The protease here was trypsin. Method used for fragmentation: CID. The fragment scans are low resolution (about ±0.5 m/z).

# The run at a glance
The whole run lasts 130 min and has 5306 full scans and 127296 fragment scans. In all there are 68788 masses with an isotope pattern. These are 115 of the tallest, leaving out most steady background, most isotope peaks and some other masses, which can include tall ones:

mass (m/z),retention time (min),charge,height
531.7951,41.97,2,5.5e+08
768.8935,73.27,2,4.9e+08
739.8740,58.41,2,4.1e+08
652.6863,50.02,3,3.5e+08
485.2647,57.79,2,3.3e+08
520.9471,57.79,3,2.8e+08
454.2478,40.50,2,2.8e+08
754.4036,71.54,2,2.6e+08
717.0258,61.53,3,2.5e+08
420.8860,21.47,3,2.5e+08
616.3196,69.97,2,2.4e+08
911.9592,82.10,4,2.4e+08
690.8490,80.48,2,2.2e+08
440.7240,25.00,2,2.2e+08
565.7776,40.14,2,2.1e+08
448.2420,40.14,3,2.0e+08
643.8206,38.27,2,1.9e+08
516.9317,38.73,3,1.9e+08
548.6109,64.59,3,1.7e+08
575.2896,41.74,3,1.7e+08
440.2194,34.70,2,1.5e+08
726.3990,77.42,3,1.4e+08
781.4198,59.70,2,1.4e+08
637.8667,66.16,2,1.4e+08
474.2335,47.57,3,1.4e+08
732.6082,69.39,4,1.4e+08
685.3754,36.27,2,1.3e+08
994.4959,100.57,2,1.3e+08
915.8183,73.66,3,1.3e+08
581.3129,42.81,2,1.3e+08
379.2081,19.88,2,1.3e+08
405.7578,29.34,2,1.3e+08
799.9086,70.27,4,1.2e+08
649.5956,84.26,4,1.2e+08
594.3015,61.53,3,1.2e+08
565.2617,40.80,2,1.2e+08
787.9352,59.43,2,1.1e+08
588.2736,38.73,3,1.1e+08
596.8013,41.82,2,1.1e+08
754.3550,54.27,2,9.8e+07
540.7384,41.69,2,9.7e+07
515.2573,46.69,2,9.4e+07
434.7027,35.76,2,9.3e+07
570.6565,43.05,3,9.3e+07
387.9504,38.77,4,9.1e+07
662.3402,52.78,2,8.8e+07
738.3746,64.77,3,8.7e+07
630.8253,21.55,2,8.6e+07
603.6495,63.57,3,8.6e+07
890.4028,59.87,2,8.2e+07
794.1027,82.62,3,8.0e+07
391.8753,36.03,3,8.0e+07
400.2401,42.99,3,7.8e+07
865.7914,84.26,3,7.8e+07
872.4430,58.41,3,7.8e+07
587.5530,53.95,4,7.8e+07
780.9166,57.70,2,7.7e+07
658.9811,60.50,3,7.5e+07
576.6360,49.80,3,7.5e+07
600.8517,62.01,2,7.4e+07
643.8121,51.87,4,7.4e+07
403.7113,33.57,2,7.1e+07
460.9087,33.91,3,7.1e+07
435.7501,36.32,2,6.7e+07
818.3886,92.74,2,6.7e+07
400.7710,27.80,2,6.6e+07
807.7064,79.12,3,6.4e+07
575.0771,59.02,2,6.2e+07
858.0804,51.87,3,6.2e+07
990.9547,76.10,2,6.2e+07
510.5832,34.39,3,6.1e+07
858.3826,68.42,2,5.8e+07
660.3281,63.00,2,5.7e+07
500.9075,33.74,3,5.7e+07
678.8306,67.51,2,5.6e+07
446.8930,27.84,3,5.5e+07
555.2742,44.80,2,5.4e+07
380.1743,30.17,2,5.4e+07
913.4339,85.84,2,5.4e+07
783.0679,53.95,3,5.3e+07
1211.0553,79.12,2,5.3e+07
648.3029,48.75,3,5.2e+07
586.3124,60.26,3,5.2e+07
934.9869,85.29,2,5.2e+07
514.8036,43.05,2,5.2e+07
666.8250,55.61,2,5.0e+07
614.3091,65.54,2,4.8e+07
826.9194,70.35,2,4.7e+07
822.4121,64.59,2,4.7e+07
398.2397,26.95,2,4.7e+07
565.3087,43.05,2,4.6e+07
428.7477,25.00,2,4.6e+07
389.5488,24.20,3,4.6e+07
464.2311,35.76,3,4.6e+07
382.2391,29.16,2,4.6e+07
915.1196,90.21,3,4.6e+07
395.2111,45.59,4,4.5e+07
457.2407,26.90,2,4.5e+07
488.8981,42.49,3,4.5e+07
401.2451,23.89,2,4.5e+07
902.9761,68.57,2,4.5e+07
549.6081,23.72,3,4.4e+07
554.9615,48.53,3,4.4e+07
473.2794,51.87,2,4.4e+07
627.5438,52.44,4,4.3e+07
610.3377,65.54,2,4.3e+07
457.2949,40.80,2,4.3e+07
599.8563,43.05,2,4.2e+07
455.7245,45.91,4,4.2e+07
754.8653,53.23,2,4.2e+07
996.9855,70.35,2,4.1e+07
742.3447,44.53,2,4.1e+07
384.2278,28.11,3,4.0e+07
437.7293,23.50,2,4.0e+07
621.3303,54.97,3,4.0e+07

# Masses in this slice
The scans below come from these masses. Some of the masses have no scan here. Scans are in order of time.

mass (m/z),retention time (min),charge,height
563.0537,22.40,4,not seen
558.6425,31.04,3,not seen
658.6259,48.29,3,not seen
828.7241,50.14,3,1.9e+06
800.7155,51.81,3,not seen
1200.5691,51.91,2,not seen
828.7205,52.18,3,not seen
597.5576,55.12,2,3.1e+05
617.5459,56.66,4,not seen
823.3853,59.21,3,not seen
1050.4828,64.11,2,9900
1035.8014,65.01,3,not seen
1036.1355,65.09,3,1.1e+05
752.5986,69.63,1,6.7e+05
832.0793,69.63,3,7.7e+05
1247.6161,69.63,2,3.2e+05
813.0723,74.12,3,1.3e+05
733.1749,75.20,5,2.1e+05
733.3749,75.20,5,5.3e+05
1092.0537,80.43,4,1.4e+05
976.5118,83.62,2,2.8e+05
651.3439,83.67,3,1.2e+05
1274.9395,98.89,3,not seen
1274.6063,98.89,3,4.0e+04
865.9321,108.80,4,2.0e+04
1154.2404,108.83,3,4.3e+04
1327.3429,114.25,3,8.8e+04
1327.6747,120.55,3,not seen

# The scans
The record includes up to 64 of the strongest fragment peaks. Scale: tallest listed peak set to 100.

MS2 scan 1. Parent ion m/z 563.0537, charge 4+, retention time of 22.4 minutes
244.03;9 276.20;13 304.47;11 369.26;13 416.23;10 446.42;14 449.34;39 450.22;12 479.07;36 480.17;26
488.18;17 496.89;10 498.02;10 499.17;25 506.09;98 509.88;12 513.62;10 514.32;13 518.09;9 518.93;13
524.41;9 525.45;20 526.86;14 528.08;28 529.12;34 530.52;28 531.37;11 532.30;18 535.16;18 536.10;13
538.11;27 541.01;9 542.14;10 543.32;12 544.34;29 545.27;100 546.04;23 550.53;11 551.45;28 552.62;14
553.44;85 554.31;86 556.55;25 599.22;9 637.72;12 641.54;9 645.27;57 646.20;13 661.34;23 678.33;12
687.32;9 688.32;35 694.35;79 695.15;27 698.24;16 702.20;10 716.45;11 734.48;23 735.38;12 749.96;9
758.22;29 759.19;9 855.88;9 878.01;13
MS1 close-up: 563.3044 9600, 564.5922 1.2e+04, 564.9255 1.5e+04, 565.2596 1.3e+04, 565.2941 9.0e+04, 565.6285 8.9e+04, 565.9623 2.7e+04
Assignments:
506.09 y13+++
694.35 y18+++
734.48 b7
687.32 b13++
716.45 b7-H2O
735.38 b7 isotope
Candidate: APPKKPDSKEPVVYDTHVNK
Estimated probability: 90%

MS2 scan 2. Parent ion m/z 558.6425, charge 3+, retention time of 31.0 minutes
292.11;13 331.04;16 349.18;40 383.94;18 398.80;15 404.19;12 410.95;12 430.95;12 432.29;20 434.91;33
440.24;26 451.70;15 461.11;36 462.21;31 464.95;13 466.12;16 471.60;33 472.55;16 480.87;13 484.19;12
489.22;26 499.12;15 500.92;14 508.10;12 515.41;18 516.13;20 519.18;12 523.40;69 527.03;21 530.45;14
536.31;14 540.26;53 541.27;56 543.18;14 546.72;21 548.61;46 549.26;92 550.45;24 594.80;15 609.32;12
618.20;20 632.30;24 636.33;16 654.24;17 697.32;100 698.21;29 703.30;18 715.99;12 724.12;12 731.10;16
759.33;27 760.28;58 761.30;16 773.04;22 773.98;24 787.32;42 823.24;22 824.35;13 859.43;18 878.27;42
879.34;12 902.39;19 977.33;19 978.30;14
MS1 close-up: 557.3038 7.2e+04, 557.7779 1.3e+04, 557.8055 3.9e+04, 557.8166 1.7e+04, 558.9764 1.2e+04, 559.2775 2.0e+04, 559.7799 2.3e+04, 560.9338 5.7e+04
Assignments:
697.32 y6
349.18 y6++
398.80 y7++ +V
549.26 b5
878.27 b8 +EAE
977.33 b9 +V
489.22 b9++
550.45 b5 isotope
698.21 y6 isotope
879.34 b8 isotope
978.30 b9 isotope
Candidate: KPEPPEAEVPEVPKK
Estimated probability: 90%

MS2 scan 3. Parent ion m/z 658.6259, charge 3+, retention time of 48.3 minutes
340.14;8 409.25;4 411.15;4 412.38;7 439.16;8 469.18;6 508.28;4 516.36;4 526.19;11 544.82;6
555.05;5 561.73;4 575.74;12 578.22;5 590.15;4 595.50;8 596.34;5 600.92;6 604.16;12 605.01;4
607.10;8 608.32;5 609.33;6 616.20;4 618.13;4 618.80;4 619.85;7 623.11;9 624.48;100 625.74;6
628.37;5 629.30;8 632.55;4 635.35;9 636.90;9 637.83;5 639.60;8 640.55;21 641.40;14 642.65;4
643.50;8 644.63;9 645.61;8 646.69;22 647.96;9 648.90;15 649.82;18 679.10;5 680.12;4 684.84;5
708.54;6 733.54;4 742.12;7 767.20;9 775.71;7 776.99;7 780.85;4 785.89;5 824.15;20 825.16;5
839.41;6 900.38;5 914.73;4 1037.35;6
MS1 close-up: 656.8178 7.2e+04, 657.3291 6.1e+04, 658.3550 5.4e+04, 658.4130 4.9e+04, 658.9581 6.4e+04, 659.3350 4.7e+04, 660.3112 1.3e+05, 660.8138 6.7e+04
Assignments:
607.10 y5
767.20 y6 +C[+57.0215]
824.15 y7 +G
469.18 y8++ +L
649.82 y11++ +MTE
1037.35 b9
604.16 b11++ +LG
825.16 y7 isotope
Candidate: KEFVDGMTELGC[+57.0215]DSTER
Estimated probability: 90%

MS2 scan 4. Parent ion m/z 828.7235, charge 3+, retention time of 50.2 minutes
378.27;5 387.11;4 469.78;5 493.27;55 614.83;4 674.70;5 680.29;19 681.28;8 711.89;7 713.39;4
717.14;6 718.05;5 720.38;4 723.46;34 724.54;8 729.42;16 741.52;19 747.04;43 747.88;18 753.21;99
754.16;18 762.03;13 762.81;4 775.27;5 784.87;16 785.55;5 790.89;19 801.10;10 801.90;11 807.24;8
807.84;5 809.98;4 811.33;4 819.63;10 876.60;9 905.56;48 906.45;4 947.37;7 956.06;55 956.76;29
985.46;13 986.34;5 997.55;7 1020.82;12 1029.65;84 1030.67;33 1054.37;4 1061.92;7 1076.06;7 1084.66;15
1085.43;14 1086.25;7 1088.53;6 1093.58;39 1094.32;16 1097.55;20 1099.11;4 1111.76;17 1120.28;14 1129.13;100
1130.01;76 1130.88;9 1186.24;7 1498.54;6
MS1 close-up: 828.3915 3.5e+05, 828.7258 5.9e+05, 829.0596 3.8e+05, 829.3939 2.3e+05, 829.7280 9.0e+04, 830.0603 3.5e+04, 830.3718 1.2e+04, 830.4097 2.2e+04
Assignments:
985.46 y8
493.27 y8++
614.83 y10++ +QD
680.29 y11++ +M
762.03 y12++ +Y
905.56 y15++ +GTE
956.06 y16++ +T
1029.65 y17++ +M[+15.9949]
1093.58 y18++ +Q
729.42 y18+++
1129.13 y19++ +A
753.21 y19+++
790.89 y20+++ +L
1498.54 b13
1084.66 y18-H2O++
1120.28 y19-H2O++
713.39 b7-H2O
986.34 y8 isotope
Candidate: ILAQM[+15.9949]TGTEYMQDPDEEALRR at M+1
Estimated probability: 90%

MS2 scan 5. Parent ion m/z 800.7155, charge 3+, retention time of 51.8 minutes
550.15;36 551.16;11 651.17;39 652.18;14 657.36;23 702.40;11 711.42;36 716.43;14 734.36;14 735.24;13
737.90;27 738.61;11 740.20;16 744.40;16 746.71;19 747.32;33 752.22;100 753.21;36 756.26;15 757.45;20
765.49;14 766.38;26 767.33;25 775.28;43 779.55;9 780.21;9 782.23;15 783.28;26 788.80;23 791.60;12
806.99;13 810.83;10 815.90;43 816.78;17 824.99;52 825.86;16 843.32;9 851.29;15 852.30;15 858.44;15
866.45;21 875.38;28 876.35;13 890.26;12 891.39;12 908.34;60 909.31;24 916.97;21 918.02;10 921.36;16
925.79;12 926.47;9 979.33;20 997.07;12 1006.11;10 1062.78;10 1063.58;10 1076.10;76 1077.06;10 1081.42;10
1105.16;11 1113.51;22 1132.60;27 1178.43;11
Assignments:
550.15 y4
651.17 y5 +T
752.22 y6 +T
851.29 y7 +V
908.34 y8 +G
979.33 y9 +A
740.20 y14++
921.36 b8
1178.43 b11 +SAV
711.42 b13++ +NE
747.32 b14++ +A
775.28 b15++ +G
824.99 b16++ +V
875.38 b17++ +T
925.79 b18++ +T
1113.51 b21++ +C[+57.0215]NT
815.90 b16-H2O++
1006.11 b19++ or y18-H2O++
551.16 y4 isotope
652.18 y5 isotope
753.21 y6 isotope
909.31 y8 isotope
Candidate: KDAGWYTVSAVNEAGVTTC[+57.0215]NTR
Estimated probability: 99%

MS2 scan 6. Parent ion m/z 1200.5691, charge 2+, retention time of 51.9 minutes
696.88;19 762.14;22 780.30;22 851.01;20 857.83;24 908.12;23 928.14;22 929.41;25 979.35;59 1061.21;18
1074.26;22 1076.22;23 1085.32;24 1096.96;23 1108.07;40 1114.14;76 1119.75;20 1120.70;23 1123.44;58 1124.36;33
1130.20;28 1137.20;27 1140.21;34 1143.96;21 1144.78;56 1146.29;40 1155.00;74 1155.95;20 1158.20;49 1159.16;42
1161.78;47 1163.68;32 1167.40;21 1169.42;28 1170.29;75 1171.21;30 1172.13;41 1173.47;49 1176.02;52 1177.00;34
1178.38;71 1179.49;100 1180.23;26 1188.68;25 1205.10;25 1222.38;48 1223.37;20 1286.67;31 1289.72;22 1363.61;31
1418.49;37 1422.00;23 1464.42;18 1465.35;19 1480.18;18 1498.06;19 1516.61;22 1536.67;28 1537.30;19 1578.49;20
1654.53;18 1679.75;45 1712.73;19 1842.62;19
Same neutral mass as scan 5, in a different charge state and at about the same time. Recurring here: that scan's b11, y8 and y9.
Assignments:
908.12 y8
979.35 y9 +A
1108.07 y10 +E
1222.38 y11 +N
696.88 y13++ +AV
1578.49 y15 +VS
1679.75 y16 +T
1842.62 y17 +Y
1178.38 b11
1061.21 b10-H2O
1223.37 y11 isotope
Candidate: KDAGWYTVSAVNEAGVTTC[+57.0215]NTR
Estimated probability: 90%

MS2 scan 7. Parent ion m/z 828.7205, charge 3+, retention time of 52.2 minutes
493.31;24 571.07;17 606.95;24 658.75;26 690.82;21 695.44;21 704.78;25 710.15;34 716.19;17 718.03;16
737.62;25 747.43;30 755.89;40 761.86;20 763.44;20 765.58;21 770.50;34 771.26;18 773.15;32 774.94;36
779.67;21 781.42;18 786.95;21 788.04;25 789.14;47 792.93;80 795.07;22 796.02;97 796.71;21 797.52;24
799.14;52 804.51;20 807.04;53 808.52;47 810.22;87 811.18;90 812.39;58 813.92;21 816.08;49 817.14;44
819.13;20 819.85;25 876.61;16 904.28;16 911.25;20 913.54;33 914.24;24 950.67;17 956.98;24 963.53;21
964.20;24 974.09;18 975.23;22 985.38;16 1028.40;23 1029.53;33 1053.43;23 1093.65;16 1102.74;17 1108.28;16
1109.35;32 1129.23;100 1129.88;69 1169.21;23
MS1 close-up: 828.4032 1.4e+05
Assignments:
773.15 y6
985.38 y8 +PD
913.54 y15++
1029.53 y17++ +MT
1093.65 y18++ +Q
1129.23 y19++ +A
816.08 b8
1108.28 b10 +EY
789.14 b14-H2O++
Candidate: ILAQMTGTEYM[+15.9949]QDPDEEALRR at M+1
Estimated probability: 75%
Could also be: ILAQMTGTEYM[+15.9949]Q[+0.9840]DPDEEALRR, 5%; ILAQ[+0.9840]MTGTEYM[+15.9949]QDPDEEALRR, 5%

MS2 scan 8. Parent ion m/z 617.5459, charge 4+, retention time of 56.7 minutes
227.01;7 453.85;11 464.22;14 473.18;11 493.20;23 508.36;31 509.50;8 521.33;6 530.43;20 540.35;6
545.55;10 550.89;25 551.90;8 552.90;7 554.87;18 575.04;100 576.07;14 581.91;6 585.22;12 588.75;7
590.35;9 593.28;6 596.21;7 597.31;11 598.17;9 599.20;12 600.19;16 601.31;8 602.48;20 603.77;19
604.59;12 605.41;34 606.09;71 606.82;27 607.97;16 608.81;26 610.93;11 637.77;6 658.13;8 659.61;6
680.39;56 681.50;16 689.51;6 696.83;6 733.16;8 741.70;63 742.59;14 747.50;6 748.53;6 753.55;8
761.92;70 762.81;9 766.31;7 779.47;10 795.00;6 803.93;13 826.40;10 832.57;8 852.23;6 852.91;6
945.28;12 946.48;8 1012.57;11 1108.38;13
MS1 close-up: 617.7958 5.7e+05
Assignments:
550.89 y9++
680.39 y11++ +MQ
761.92 y12++ +Y
508.36 y12+++
826.40 y13++ +E
585.22 y14+++ +T
637.77 y16+++ +TG
227.01 b2 +IL
945.28 b9
1108.38 b10 +Y
554.87 b10++
741.70 b13++ +MQD
606.09 y10-H2O++
540.35 b5-NH3
1012.57 b18++ or y17-H2O++
Candidate: ILAQMTGTEYMQDPDEEALRR
Estimated probability: 99%

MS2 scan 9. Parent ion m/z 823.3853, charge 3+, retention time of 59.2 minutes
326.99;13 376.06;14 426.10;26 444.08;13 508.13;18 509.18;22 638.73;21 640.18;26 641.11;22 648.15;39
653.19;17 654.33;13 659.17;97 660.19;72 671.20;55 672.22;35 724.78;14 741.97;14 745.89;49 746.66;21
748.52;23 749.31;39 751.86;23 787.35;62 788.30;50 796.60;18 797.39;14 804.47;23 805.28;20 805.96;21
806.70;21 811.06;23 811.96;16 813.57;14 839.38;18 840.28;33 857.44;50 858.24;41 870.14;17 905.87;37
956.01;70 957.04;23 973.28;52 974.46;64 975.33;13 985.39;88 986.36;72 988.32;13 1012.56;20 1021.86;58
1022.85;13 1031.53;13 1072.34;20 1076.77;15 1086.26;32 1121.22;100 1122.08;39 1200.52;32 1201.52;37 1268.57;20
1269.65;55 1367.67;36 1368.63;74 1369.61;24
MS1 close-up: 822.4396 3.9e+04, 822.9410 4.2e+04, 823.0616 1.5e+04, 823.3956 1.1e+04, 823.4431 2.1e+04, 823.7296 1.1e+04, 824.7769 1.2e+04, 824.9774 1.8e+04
Assignments:
444.08 y3 +LRR
985.39 y8
905.87 y15++
1021.86 y17++ +MT
1086.26 y18++ +Q
1368.63 b12
839.38 b15-H2O++
426.10 b4 or y3-H2O
1369.61 b12 isotope
Candidate: ILAQMTGTEYMQ[+0.9840]DPDEEALRR
Estimated probability: 40%
Could also be: ILAQ[+0.9840]MTGTEYMQDPDEEALRR, 5%
The peaks do not settle the modification site.

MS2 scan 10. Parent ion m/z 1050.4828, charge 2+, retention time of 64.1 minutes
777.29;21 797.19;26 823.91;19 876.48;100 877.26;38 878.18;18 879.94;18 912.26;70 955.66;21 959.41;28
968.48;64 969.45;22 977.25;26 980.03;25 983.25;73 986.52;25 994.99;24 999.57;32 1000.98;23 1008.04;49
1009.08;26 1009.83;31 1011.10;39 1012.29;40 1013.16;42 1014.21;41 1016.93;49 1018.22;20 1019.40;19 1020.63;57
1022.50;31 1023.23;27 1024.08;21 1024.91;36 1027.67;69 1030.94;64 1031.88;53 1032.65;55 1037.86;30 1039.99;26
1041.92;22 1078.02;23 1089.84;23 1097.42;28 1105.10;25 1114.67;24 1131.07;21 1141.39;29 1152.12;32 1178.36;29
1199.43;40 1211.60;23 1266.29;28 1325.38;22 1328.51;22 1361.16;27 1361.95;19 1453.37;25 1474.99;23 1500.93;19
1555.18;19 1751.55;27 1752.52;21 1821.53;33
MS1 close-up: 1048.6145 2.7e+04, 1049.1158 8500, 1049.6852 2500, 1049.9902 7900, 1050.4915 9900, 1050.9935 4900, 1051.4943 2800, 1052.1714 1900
Assignments:
797.19 y6
983.25 y7 +W
1211.60 y9 +DI
1325.38 y10 +N
777.29 y12++ +EV
876.48 y14++ +PT
912.26 y15++ +A
986.52 b9-NH3
Candidate: EFAPTEVNDIWKYEDDK at M+1
Estimated probability: 98%

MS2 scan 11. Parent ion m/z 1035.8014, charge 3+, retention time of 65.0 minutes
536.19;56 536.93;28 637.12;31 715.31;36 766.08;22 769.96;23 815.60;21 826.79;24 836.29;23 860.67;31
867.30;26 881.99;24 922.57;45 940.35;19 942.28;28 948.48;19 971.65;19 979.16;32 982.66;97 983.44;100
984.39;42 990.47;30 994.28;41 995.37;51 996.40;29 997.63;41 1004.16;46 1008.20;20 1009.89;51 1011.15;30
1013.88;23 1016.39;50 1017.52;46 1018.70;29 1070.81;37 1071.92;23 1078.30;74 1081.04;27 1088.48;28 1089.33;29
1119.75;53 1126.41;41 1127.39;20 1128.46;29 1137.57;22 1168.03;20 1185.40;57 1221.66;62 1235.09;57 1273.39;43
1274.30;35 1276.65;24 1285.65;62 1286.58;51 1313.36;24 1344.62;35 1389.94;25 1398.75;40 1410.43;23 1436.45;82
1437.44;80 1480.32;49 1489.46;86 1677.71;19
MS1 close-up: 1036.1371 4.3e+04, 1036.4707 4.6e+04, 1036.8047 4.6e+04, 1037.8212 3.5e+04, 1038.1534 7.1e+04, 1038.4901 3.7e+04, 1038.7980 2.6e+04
Assignments:
536.19 y4
867.30 y7 +TET
995.37 y8 +Q
1126.41 y9 +M
1273.39 y10 +F
1436.45 y11 +Y
1677.71 y13 +QI
1221.66 y19++
1489.46 y23++
940.35 b7
1185.40 b9 +NM
1313.36 b10 +K
990.47 b15++
1119.75 b17++ +MQ
1235.09 b19++ +TE
1285.65 b20++ +T
1398.75 b22++ +PE
1480.32 b23++ +Y
1410.43 b11-H2O
769.96 b12-H2O++
1276.65 b20-H2O++
826.79 b13-NH3++ or b13-H2O++
996.40 y8 isotope
1127.39 y9 isotope
1274.30 y10 isotope
1437.44 y11 isotope
Candidate: KYQEDFENMKDQIYFMQTETPEYK
Estimated probability: 99%

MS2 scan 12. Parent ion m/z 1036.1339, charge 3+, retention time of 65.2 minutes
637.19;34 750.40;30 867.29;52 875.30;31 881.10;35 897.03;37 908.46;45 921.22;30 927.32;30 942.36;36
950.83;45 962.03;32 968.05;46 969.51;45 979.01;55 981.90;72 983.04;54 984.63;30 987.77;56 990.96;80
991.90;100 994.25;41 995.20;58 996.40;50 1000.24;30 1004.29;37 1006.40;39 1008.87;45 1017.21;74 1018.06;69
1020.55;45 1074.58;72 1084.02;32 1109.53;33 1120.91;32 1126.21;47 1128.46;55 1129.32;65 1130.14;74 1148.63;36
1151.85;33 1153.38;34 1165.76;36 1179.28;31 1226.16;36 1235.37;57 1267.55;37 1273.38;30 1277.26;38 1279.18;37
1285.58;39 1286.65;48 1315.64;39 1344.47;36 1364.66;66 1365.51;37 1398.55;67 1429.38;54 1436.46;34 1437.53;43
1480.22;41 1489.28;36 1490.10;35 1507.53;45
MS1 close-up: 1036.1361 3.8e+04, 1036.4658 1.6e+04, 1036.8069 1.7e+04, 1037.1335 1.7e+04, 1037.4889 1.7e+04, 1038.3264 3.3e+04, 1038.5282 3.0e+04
Assignments:
637.19 y5
867.29 y7 +TE
995.20 y8 +Q
1126.21 y9 +M
1273.38 y10 +F
1436.46 y11 +Y
897.03 y14++ +DQI
1279.18 y20++
1489.28 y23++ +YQE
1285.58 b20++
1398.55 b22++ +PE
1480.22 b23++ +Y
Candidate: KYQEDFENMKDQIYFMQTETPEYK at M+1
Estimated probability: 80%
Could also be: KYQEDFENMKDQ[+0.9840]IYFMQTETPEYK, 5%

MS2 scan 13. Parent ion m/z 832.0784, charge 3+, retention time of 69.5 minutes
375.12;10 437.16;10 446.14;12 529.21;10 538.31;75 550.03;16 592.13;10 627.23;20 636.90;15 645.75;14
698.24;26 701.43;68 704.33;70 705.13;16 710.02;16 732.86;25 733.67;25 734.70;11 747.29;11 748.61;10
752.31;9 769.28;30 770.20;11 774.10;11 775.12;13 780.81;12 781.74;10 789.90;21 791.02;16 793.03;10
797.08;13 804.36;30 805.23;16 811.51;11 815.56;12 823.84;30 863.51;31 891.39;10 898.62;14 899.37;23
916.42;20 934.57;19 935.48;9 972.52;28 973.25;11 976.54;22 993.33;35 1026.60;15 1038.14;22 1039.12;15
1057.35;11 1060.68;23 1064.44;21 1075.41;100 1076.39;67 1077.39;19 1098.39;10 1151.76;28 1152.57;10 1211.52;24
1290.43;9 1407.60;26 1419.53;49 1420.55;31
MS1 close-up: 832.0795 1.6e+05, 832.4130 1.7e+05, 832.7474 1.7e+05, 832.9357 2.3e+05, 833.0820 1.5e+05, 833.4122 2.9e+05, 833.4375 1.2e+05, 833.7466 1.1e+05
Assignments:
375.12 y3 +SIR
446.14 y4 +A
747.29 y7 +SDV
804.36 y8 +G
891.39 y9 +S
1075.41 y11 +PS
538.31 y11++
789.90 y15++
863.51 y16++ +F
934.57 y18++ +AA
1026.60 y20++ +AL
627.23 b7
698.24 b8 +A
769.28 b9 +A
916.42 b10 +F
1290.43 b13 +C[+57.0215]LT
645.75 b13++
1419.53 b14 +E
1060.68 b22++
752.31 b9-NH3
636.90 b13-H2O++
701.43 b14-H2O++
899.37 b10-NH3 or y17++
770.20 b9 isotope
805.23 y8 isotope
1420.55 b14 isotope
Candidate: VASGQALAAFC[+57.0215]LTEPSSGSDVASIR
Estimated probability: 99%

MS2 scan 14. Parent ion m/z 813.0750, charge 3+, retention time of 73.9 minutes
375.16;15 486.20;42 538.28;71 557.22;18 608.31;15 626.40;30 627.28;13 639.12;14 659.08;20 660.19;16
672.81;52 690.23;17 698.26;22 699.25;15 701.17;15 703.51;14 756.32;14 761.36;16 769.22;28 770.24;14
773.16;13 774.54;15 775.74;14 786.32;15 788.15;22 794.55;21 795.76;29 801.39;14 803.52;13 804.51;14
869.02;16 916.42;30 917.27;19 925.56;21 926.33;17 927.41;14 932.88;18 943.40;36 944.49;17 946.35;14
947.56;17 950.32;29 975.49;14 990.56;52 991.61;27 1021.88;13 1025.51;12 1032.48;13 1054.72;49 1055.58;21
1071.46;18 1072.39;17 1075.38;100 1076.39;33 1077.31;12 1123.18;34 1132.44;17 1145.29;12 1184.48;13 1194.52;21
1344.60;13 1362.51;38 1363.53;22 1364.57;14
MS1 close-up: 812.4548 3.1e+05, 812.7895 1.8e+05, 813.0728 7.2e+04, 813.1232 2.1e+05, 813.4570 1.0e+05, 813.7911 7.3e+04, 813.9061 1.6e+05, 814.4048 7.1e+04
Compared with scan 13, this peptide measures about 57.01 Da lighter. The peaks in common include that scan's b8, b9, b10, y3, y11 and y11++. Moved by the same mass, divided by the ion's charge: that scan's b14 to 1362.51, y15++ to 761.36.
Assignments:
375.16 y3 +SIR
660.19 y6 +DVA
1075.38 y11
538.28 y11++
761.36 y15++
698.26 b8
769.22 b9 +A
916.42 b10 +F
1132.44 b12 +CL
1362.51 b14 +TE
786.32 y8-H2O
608.31 b13-H2O++
672.81 b14-H2O++
1123.18 b24-H2O++
770.24 b9 isotope
917.27 b10 isotope
1076.39 y11 isotope
1363.53 b14 isotope
Candidate: VASGQALAAFCLTEPSSGSDVASIR
Estimated probability: 90%

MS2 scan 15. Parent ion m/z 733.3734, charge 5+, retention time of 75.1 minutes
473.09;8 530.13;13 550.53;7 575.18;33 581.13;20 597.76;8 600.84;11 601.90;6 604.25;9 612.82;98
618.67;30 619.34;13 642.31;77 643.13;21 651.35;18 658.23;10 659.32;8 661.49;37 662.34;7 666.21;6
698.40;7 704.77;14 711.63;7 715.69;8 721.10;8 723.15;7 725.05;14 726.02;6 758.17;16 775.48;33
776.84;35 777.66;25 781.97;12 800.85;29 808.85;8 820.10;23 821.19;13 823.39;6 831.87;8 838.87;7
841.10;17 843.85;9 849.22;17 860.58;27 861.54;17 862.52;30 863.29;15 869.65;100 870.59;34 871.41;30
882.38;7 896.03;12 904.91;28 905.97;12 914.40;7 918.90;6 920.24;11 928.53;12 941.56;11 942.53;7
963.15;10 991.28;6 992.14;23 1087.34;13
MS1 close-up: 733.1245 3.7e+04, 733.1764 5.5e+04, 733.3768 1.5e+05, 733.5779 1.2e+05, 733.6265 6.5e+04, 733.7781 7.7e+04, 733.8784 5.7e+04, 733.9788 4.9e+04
Assignments: none
Candidate: no reliable match

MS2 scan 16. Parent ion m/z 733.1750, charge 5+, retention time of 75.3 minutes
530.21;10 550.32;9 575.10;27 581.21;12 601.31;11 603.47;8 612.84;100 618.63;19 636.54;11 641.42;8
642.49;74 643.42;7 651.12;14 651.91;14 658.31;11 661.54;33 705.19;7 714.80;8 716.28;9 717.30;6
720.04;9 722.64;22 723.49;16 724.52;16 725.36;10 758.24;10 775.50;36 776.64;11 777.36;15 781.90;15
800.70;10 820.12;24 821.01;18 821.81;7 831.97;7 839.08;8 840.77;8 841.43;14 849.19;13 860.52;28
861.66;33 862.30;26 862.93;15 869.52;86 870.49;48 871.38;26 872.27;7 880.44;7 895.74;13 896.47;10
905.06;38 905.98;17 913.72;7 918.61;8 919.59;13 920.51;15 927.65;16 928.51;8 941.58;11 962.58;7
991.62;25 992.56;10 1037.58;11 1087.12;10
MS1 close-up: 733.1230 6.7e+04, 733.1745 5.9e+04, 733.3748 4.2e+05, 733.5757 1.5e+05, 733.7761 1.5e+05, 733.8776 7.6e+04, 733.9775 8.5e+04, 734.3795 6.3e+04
Assignments:
724.52 y7
775.50 y14++
869.52 y16++ +GM
905.06 y17++ +A
861.66 y24+++
927.65 b17++
642.49 b18+++ +A
991.62 b19++ +G
661.54 b19+++
725.36 y7 isotope
Candidate: LGQHVPTLHPTSEELTIAGMTFTTFDLGGHVQAR
Estimated probability: 90%

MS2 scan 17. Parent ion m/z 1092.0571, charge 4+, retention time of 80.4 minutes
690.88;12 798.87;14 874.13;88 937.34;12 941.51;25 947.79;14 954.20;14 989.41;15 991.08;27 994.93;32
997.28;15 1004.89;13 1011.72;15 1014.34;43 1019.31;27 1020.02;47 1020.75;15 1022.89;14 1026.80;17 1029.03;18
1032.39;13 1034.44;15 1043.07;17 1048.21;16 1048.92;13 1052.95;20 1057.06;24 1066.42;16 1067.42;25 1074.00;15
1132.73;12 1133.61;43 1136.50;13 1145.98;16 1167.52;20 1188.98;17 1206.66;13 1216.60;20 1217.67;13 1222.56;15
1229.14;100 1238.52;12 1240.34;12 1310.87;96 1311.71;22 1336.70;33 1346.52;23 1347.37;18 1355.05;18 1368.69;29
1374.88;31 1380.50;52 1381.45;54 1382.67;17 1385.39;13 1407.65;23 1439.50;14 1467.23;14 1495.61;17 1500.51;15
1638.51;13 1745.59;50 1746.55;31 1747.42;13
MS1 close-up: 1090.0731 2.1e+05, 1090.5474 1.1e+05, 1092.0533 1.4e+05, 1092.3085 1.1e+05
Assignments:
941.51 y17++
991.08 y18++ +V
1133.61 y21++ +GDI
1310.87 y24++ +PEK
1229.14 y33+++
1745.59 b15
1136.50 b20++
1222.56 b33+++
1374.88 b37+++
1746.55 b15 isotope
Candidate: [-17.0265]-QQTPDKPSPNMFYIDPEKGDIVTVVSPALLDRETLENPK
Estimated probability: 90%

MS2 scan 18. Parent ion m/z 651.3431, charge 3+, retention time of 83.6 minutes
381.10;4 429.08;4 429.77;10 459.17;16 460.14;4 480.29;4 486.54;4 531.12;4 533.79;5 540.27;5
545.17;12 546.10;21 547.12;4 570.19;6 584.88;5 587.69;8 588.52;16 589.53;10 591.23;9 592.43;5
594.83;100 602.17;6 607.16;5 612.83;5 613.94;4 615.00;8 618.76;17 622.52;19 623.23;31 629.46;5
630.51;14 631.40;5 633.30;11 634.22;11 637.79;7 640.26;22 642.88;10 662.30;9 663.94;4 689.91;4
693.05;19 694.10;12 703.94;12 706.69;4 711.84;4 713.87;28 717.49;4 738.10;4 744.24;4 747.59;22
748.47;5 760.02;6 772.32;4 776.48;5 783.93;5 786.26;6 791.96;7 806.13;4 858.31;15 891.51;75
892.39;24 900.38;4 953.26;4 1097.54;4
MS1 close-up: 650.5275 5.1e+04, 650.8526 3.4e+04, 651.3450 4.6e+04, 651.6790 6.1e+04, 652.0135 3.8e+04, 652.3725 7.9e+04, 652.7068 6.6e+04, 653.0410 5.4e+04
Assignments:
459.17 y4
546.10 y5 +S
693.05 y6 +F
953.26 y8 +FI
637.79 y11++ +SSF
786.26 y14++ +PEA
891.51 y16++ +PI
381.10 b4
607.16 b6 +PE
630.51 b12++
703.94 b13++ +F
747.59 b14++ +S
547.12 y5 isotope
Candidate: AVPIPEASSFFIFSPTNK
Estimated probability: 99%

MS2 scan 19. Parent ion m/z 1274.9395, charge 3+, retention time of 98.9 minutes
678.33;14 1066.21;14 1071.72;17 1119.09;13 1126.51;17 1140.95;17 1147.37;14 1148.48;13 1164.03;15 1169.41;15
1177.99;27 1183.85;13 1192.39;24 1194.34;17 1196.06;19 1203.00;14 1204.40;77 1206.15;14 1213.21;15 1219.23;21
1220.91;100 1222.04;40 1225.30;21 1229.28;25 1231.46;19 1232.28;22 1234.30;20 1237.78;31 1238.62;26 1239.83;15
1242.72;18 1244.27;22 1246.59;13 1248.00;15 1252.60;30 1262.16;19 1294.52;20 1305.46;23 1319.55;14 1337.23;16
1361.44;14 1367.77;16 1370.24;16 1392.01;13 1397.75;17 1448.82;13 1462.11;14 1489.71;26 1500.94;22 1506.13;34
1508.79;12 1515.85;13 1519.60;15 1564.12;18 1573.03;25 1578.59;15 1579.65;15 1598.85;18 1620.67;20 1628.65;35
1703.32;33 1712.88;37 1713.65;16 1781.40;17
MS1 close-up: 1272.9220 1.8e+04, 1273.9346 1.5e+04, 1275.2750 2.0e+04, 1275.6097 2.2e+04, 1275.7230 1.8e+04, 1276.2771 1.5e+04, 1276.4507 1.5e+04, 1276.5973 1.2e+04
Assignments:
678.33 y6
1204.40 y10
1319.55 y11 +N[+0.9840]
1712.88 y30++
1628.65 b15
1252.60 b22++
1392.01 b24++ +N[+0.9840]Y
1573.03 b27++ +YTV
1703.32 b29++ +LF
1781.40 b31++ +GV
1177.99 b21-H2O++
1564.12 b27-H2O++
1620.67 b28-H2O++
Candidate: NPWPNVDAHSGVLLQYYGMTEMN[+0.9840]YYTVLFGVSR
Estimated probability: 35%
Could also be: NPWPNVDAHSGVLLQYYGMTEMNYYTVLFGVSR at M+1, 5%
The 1 Da shift has two readings: isotope or deamidation.

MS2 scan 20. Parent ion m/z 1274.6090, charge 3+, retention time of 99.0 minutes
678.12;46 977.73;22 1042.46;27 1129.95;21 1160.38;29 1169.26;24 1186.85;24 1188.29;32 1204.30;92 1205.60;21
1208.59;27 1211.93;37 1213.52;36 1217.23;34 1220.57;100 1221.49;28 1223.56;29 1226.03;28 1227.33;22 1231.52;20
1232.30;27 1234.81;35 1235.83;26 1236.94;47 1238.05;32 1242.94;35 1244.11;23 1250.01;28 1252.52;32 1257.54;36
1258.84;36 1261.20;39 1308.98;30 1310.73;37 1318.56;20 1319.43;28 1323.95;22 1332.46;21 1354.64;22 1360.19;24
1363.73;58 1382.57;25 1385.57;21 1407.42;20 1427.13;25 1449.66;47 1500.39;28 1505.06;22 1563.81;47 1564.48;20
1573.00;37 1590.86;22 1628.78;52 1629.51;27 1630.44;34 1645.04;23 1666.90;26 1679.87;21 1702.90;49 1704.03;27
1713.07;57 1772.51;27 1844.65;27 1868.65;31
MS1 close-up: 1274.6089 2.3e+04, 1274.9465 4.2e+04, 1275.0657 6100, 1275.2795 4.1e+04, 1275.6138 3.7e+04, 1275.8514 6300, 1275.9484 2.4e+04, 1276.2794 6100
Assignments:
678.12 y6
1318.56 y11
1449.66 y12 +M
1679.87 y14 +TE
1323.95 y22++
1713.07 y30++
1628.78 b15
977.73 b17++ +YY
1186.85 b21++
1252.52 b22++ +M
1573.00 b27++
1629.51 b28++ +L
1702.90 b29++ +F
1563.81 b27-H2O++
1204.30 y10 or y31+++
1500.39 y26++ or b14
Candidate: NPWPNVDAHSGVLLQYYGMTEMNYYTVLFGVSR
Estimated probability: 90%

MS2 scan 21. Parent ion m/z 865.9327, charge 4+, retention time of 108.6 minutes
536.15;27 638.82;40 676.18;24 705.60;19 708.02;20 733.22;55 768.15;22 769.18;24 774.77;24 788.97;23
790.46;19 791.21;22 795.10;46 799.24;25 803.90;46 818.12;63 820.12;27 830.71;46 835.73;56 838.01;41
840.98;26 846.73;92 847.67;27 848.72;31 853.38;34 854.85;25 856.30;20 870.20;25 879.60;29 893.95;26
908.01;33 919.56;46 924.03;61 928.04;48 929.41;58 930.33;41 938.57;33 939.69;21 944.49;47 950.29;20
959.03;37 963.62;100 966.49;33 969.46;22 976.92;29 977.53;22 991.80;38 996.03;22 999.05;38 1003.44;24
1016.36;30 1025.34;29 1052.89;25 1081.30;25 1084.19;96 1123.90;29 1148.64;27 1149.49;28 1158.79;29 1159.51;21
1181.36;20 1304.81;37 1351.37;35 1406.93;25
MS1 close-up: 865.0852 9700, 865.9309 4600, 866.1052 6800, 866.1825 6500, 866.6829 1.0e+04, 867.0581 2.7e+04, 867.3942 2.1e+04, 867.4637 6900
Assignments:
536.15 y4
853.38 y7 +FGI
708.02 y11++
928.04 y15++
963.62 y16++ +A
999.05 y17++ +A
1084.19 y19++ +GL
929.41 y25+++
791.21 b7
1181.36 b11
803.90 b16++
1158.79 b22++
1304.81 b24++ +YE
1406.93 b26++ +FG
818.12 y13++ or y22+++
Candidate: LAAC[+57.0215]FLDSMATLGLAAYGYGIRYEFGIFNQK
Estimated probability: 99%

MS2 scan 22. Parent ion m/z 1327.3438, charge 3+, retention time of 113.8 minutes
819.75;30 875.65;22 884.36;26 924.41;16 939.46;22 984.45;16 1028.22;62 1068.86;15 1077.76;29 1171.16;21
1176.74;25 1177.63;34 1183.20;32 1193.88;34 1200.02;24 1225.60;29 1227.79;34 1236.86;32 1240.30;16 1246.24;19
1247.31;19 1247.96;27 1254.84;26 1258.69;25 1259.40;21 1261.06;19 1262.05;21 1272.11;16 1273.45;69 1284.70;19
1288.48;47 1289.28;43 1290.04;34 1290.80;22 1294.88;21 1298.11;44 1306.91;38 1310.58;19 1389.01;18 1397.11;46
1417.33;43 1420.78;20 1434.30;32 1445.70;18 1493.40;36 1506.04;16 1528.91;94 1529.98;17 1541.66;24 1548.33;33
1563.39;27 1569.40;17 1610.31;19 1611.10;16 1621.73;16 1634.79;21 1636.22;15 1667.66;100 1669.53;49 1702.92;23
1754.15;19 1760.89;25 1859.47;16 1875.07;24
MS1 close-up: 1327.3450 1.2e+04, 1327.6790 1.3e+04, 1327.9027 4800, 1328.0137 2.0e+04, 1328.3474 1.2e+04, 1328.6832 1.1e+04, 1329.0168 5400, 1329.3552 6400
Assignments:
1541.66 y15
984.45 y19++
1028.22 y20++ +S
1077.76 y21++ +V
1177.63 y23++ +SI
1298.11 y25++ +IQ
1493.40 y28++ +ENF
1528.91 y29++ +A
1610.31 y30++ +Y
1667.66 y31++ +N
1702.92 y32++ +A
924.41 b8
1760.89 b32++
1875.07 b35++ +GGD
Candidate: VFQSNANYAENFIQSIVSTVEPALRQEATLVVGGDGR
Estimated probability: 90%

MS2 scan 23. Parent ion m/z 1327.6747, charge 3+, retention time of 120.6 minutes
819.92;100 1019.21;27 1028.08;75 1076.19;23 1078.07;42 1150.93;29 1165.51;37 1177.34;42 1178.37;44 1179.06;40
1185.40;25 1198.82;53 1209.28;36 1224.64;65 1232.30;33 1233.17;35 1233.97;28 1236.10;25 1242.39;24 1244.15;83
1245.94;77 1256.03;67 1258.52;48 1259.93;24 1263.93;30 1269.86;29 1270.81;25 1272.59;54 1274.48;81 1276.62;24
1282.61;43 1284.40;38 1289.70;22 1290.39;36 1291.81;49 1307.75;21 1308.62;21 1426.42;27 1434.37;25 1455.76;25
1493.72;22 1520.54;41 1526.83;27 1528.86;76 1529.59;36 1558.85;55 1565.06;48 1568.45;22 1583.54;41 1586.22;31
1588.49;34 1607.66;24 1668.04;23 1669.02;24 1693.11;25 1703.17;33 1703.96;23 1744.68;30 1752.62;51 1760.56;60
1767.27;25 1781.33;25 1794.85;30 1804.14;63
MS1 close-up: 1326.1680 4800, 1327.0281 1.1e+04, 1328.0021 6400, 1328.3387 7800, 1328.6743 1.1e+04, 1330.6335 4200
Assignments:
1028.08 y20++
1078.07 y21++ +V
1242.39 y24++ +Q[+0.9840]SI
1493.72 y28++
1529.59 y29++ +A
1668.04 y31++ +NY
1760.56 y33++ +NA
1804.14 y34++ +S
1245.94 y35+++ +Q
1256.03 b23++
1019.21 y20-H2O++
1289.70 y25-H2O++
1794.85 y34-H2O++
Candidate: VFQSNANYAENFIQ[+0.9840]SIVSTVEPALRQEATLVVGGDGR
Estimated probability: 35%
Could also be: VFQSNANYAEN[+0.9840]FIQSIVSTVEPALRQEATLVVGGDGR, 10%; VFQSNAN[+0.9840]YAENFIQSIVSTVEPALRQEATLVVGGDGR, 5%
The peaks do not settle the modification site.

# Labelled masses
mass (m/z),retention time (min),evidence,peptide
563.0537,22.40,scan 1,APPKKPDSKEPVVYDTHVNK
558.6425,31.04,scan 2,KPEPPEAEVPEVPKK
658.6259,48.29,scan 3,KEFVDGMTELGC[+57.0215]DSTER
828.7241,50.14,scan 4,ILAQM[+15.9949]TGTEYMQDPDEEALRR at M+1
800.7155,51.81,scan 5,KDAGWYTVSAVNEAGVTTC[+57.0215]NTR
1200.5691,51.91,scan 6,KDAGWYTVSAVNEAGVTTC[+57.0215]NTR
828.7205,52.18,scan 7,ILAQMTGTEYM[+15.9949]QDPDEEALRR at M+1 (modification uncertain)
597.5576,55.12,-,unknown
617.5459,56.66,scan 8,ILAQMTGTEYMQDPDEEALRR
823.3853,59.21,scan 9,ILAQMTGTEYMQ[+0.9840]DPDEEALRR (only a guess)
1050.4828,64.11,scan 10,EFAPTEVNDIWKYEDDK at M+1
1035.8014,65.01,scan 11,KYQEDFENMKDQIYFMQTETPEYK
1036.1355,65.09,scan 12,KYQEDFENMKDQIYFMQTETPEYK at M+1 (modification uncertain)
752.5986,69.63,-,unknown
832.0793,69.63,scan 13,VASGQALAAFC[+57.0215]LTEPSSGSDVASIR
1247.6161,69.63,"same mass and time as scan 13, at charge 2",VASGQALAAFC[+57.0215]LTEPSSGSDVASIR
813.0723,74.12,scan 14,VASGQALAAFCLTEPSSGSDVASIR
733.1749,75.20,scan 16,LGQHVPTLHPTSEELTIAGMTFTTFDLGGHVQAR
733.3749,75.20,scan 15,unknown
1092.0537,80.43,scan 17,[-17.0265]-QQTPDKPSPNMFYIDPEKGDIVTVVSPALLDRETLENPK
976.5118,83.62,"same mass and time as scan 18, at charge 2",AVPIPEASSFFIFSPTNK
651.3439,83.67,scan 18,AVPIPEASSFFIFSPTNK
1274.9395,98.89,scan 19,NPWPNVDAHSGVLLQYYGMTEMN[+0.9840]YYTVLFGVSR (only a guess)
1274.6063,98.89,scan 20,NPWPNVDAHSGVLLQYYGMTEMNYYTVLFGVSR
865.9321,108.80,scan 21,LAAC[+57.0215]FLDSMATLGLAAYGYGIRYEFGIFNQK
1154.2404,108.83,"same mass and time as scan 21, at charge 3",LAAC[+57.0215]FLDSMATLGLAAYGYGIRYEFGIFNQK
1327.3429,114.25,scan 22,VFQSNANYAENFIQSIVSTVEPALRQEATLVVGGDGR
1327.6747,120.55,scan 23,VFQSNANYAENFIQ[+0.9840]SIVSTVEPALRQEATLVVGGDGR (only a guess)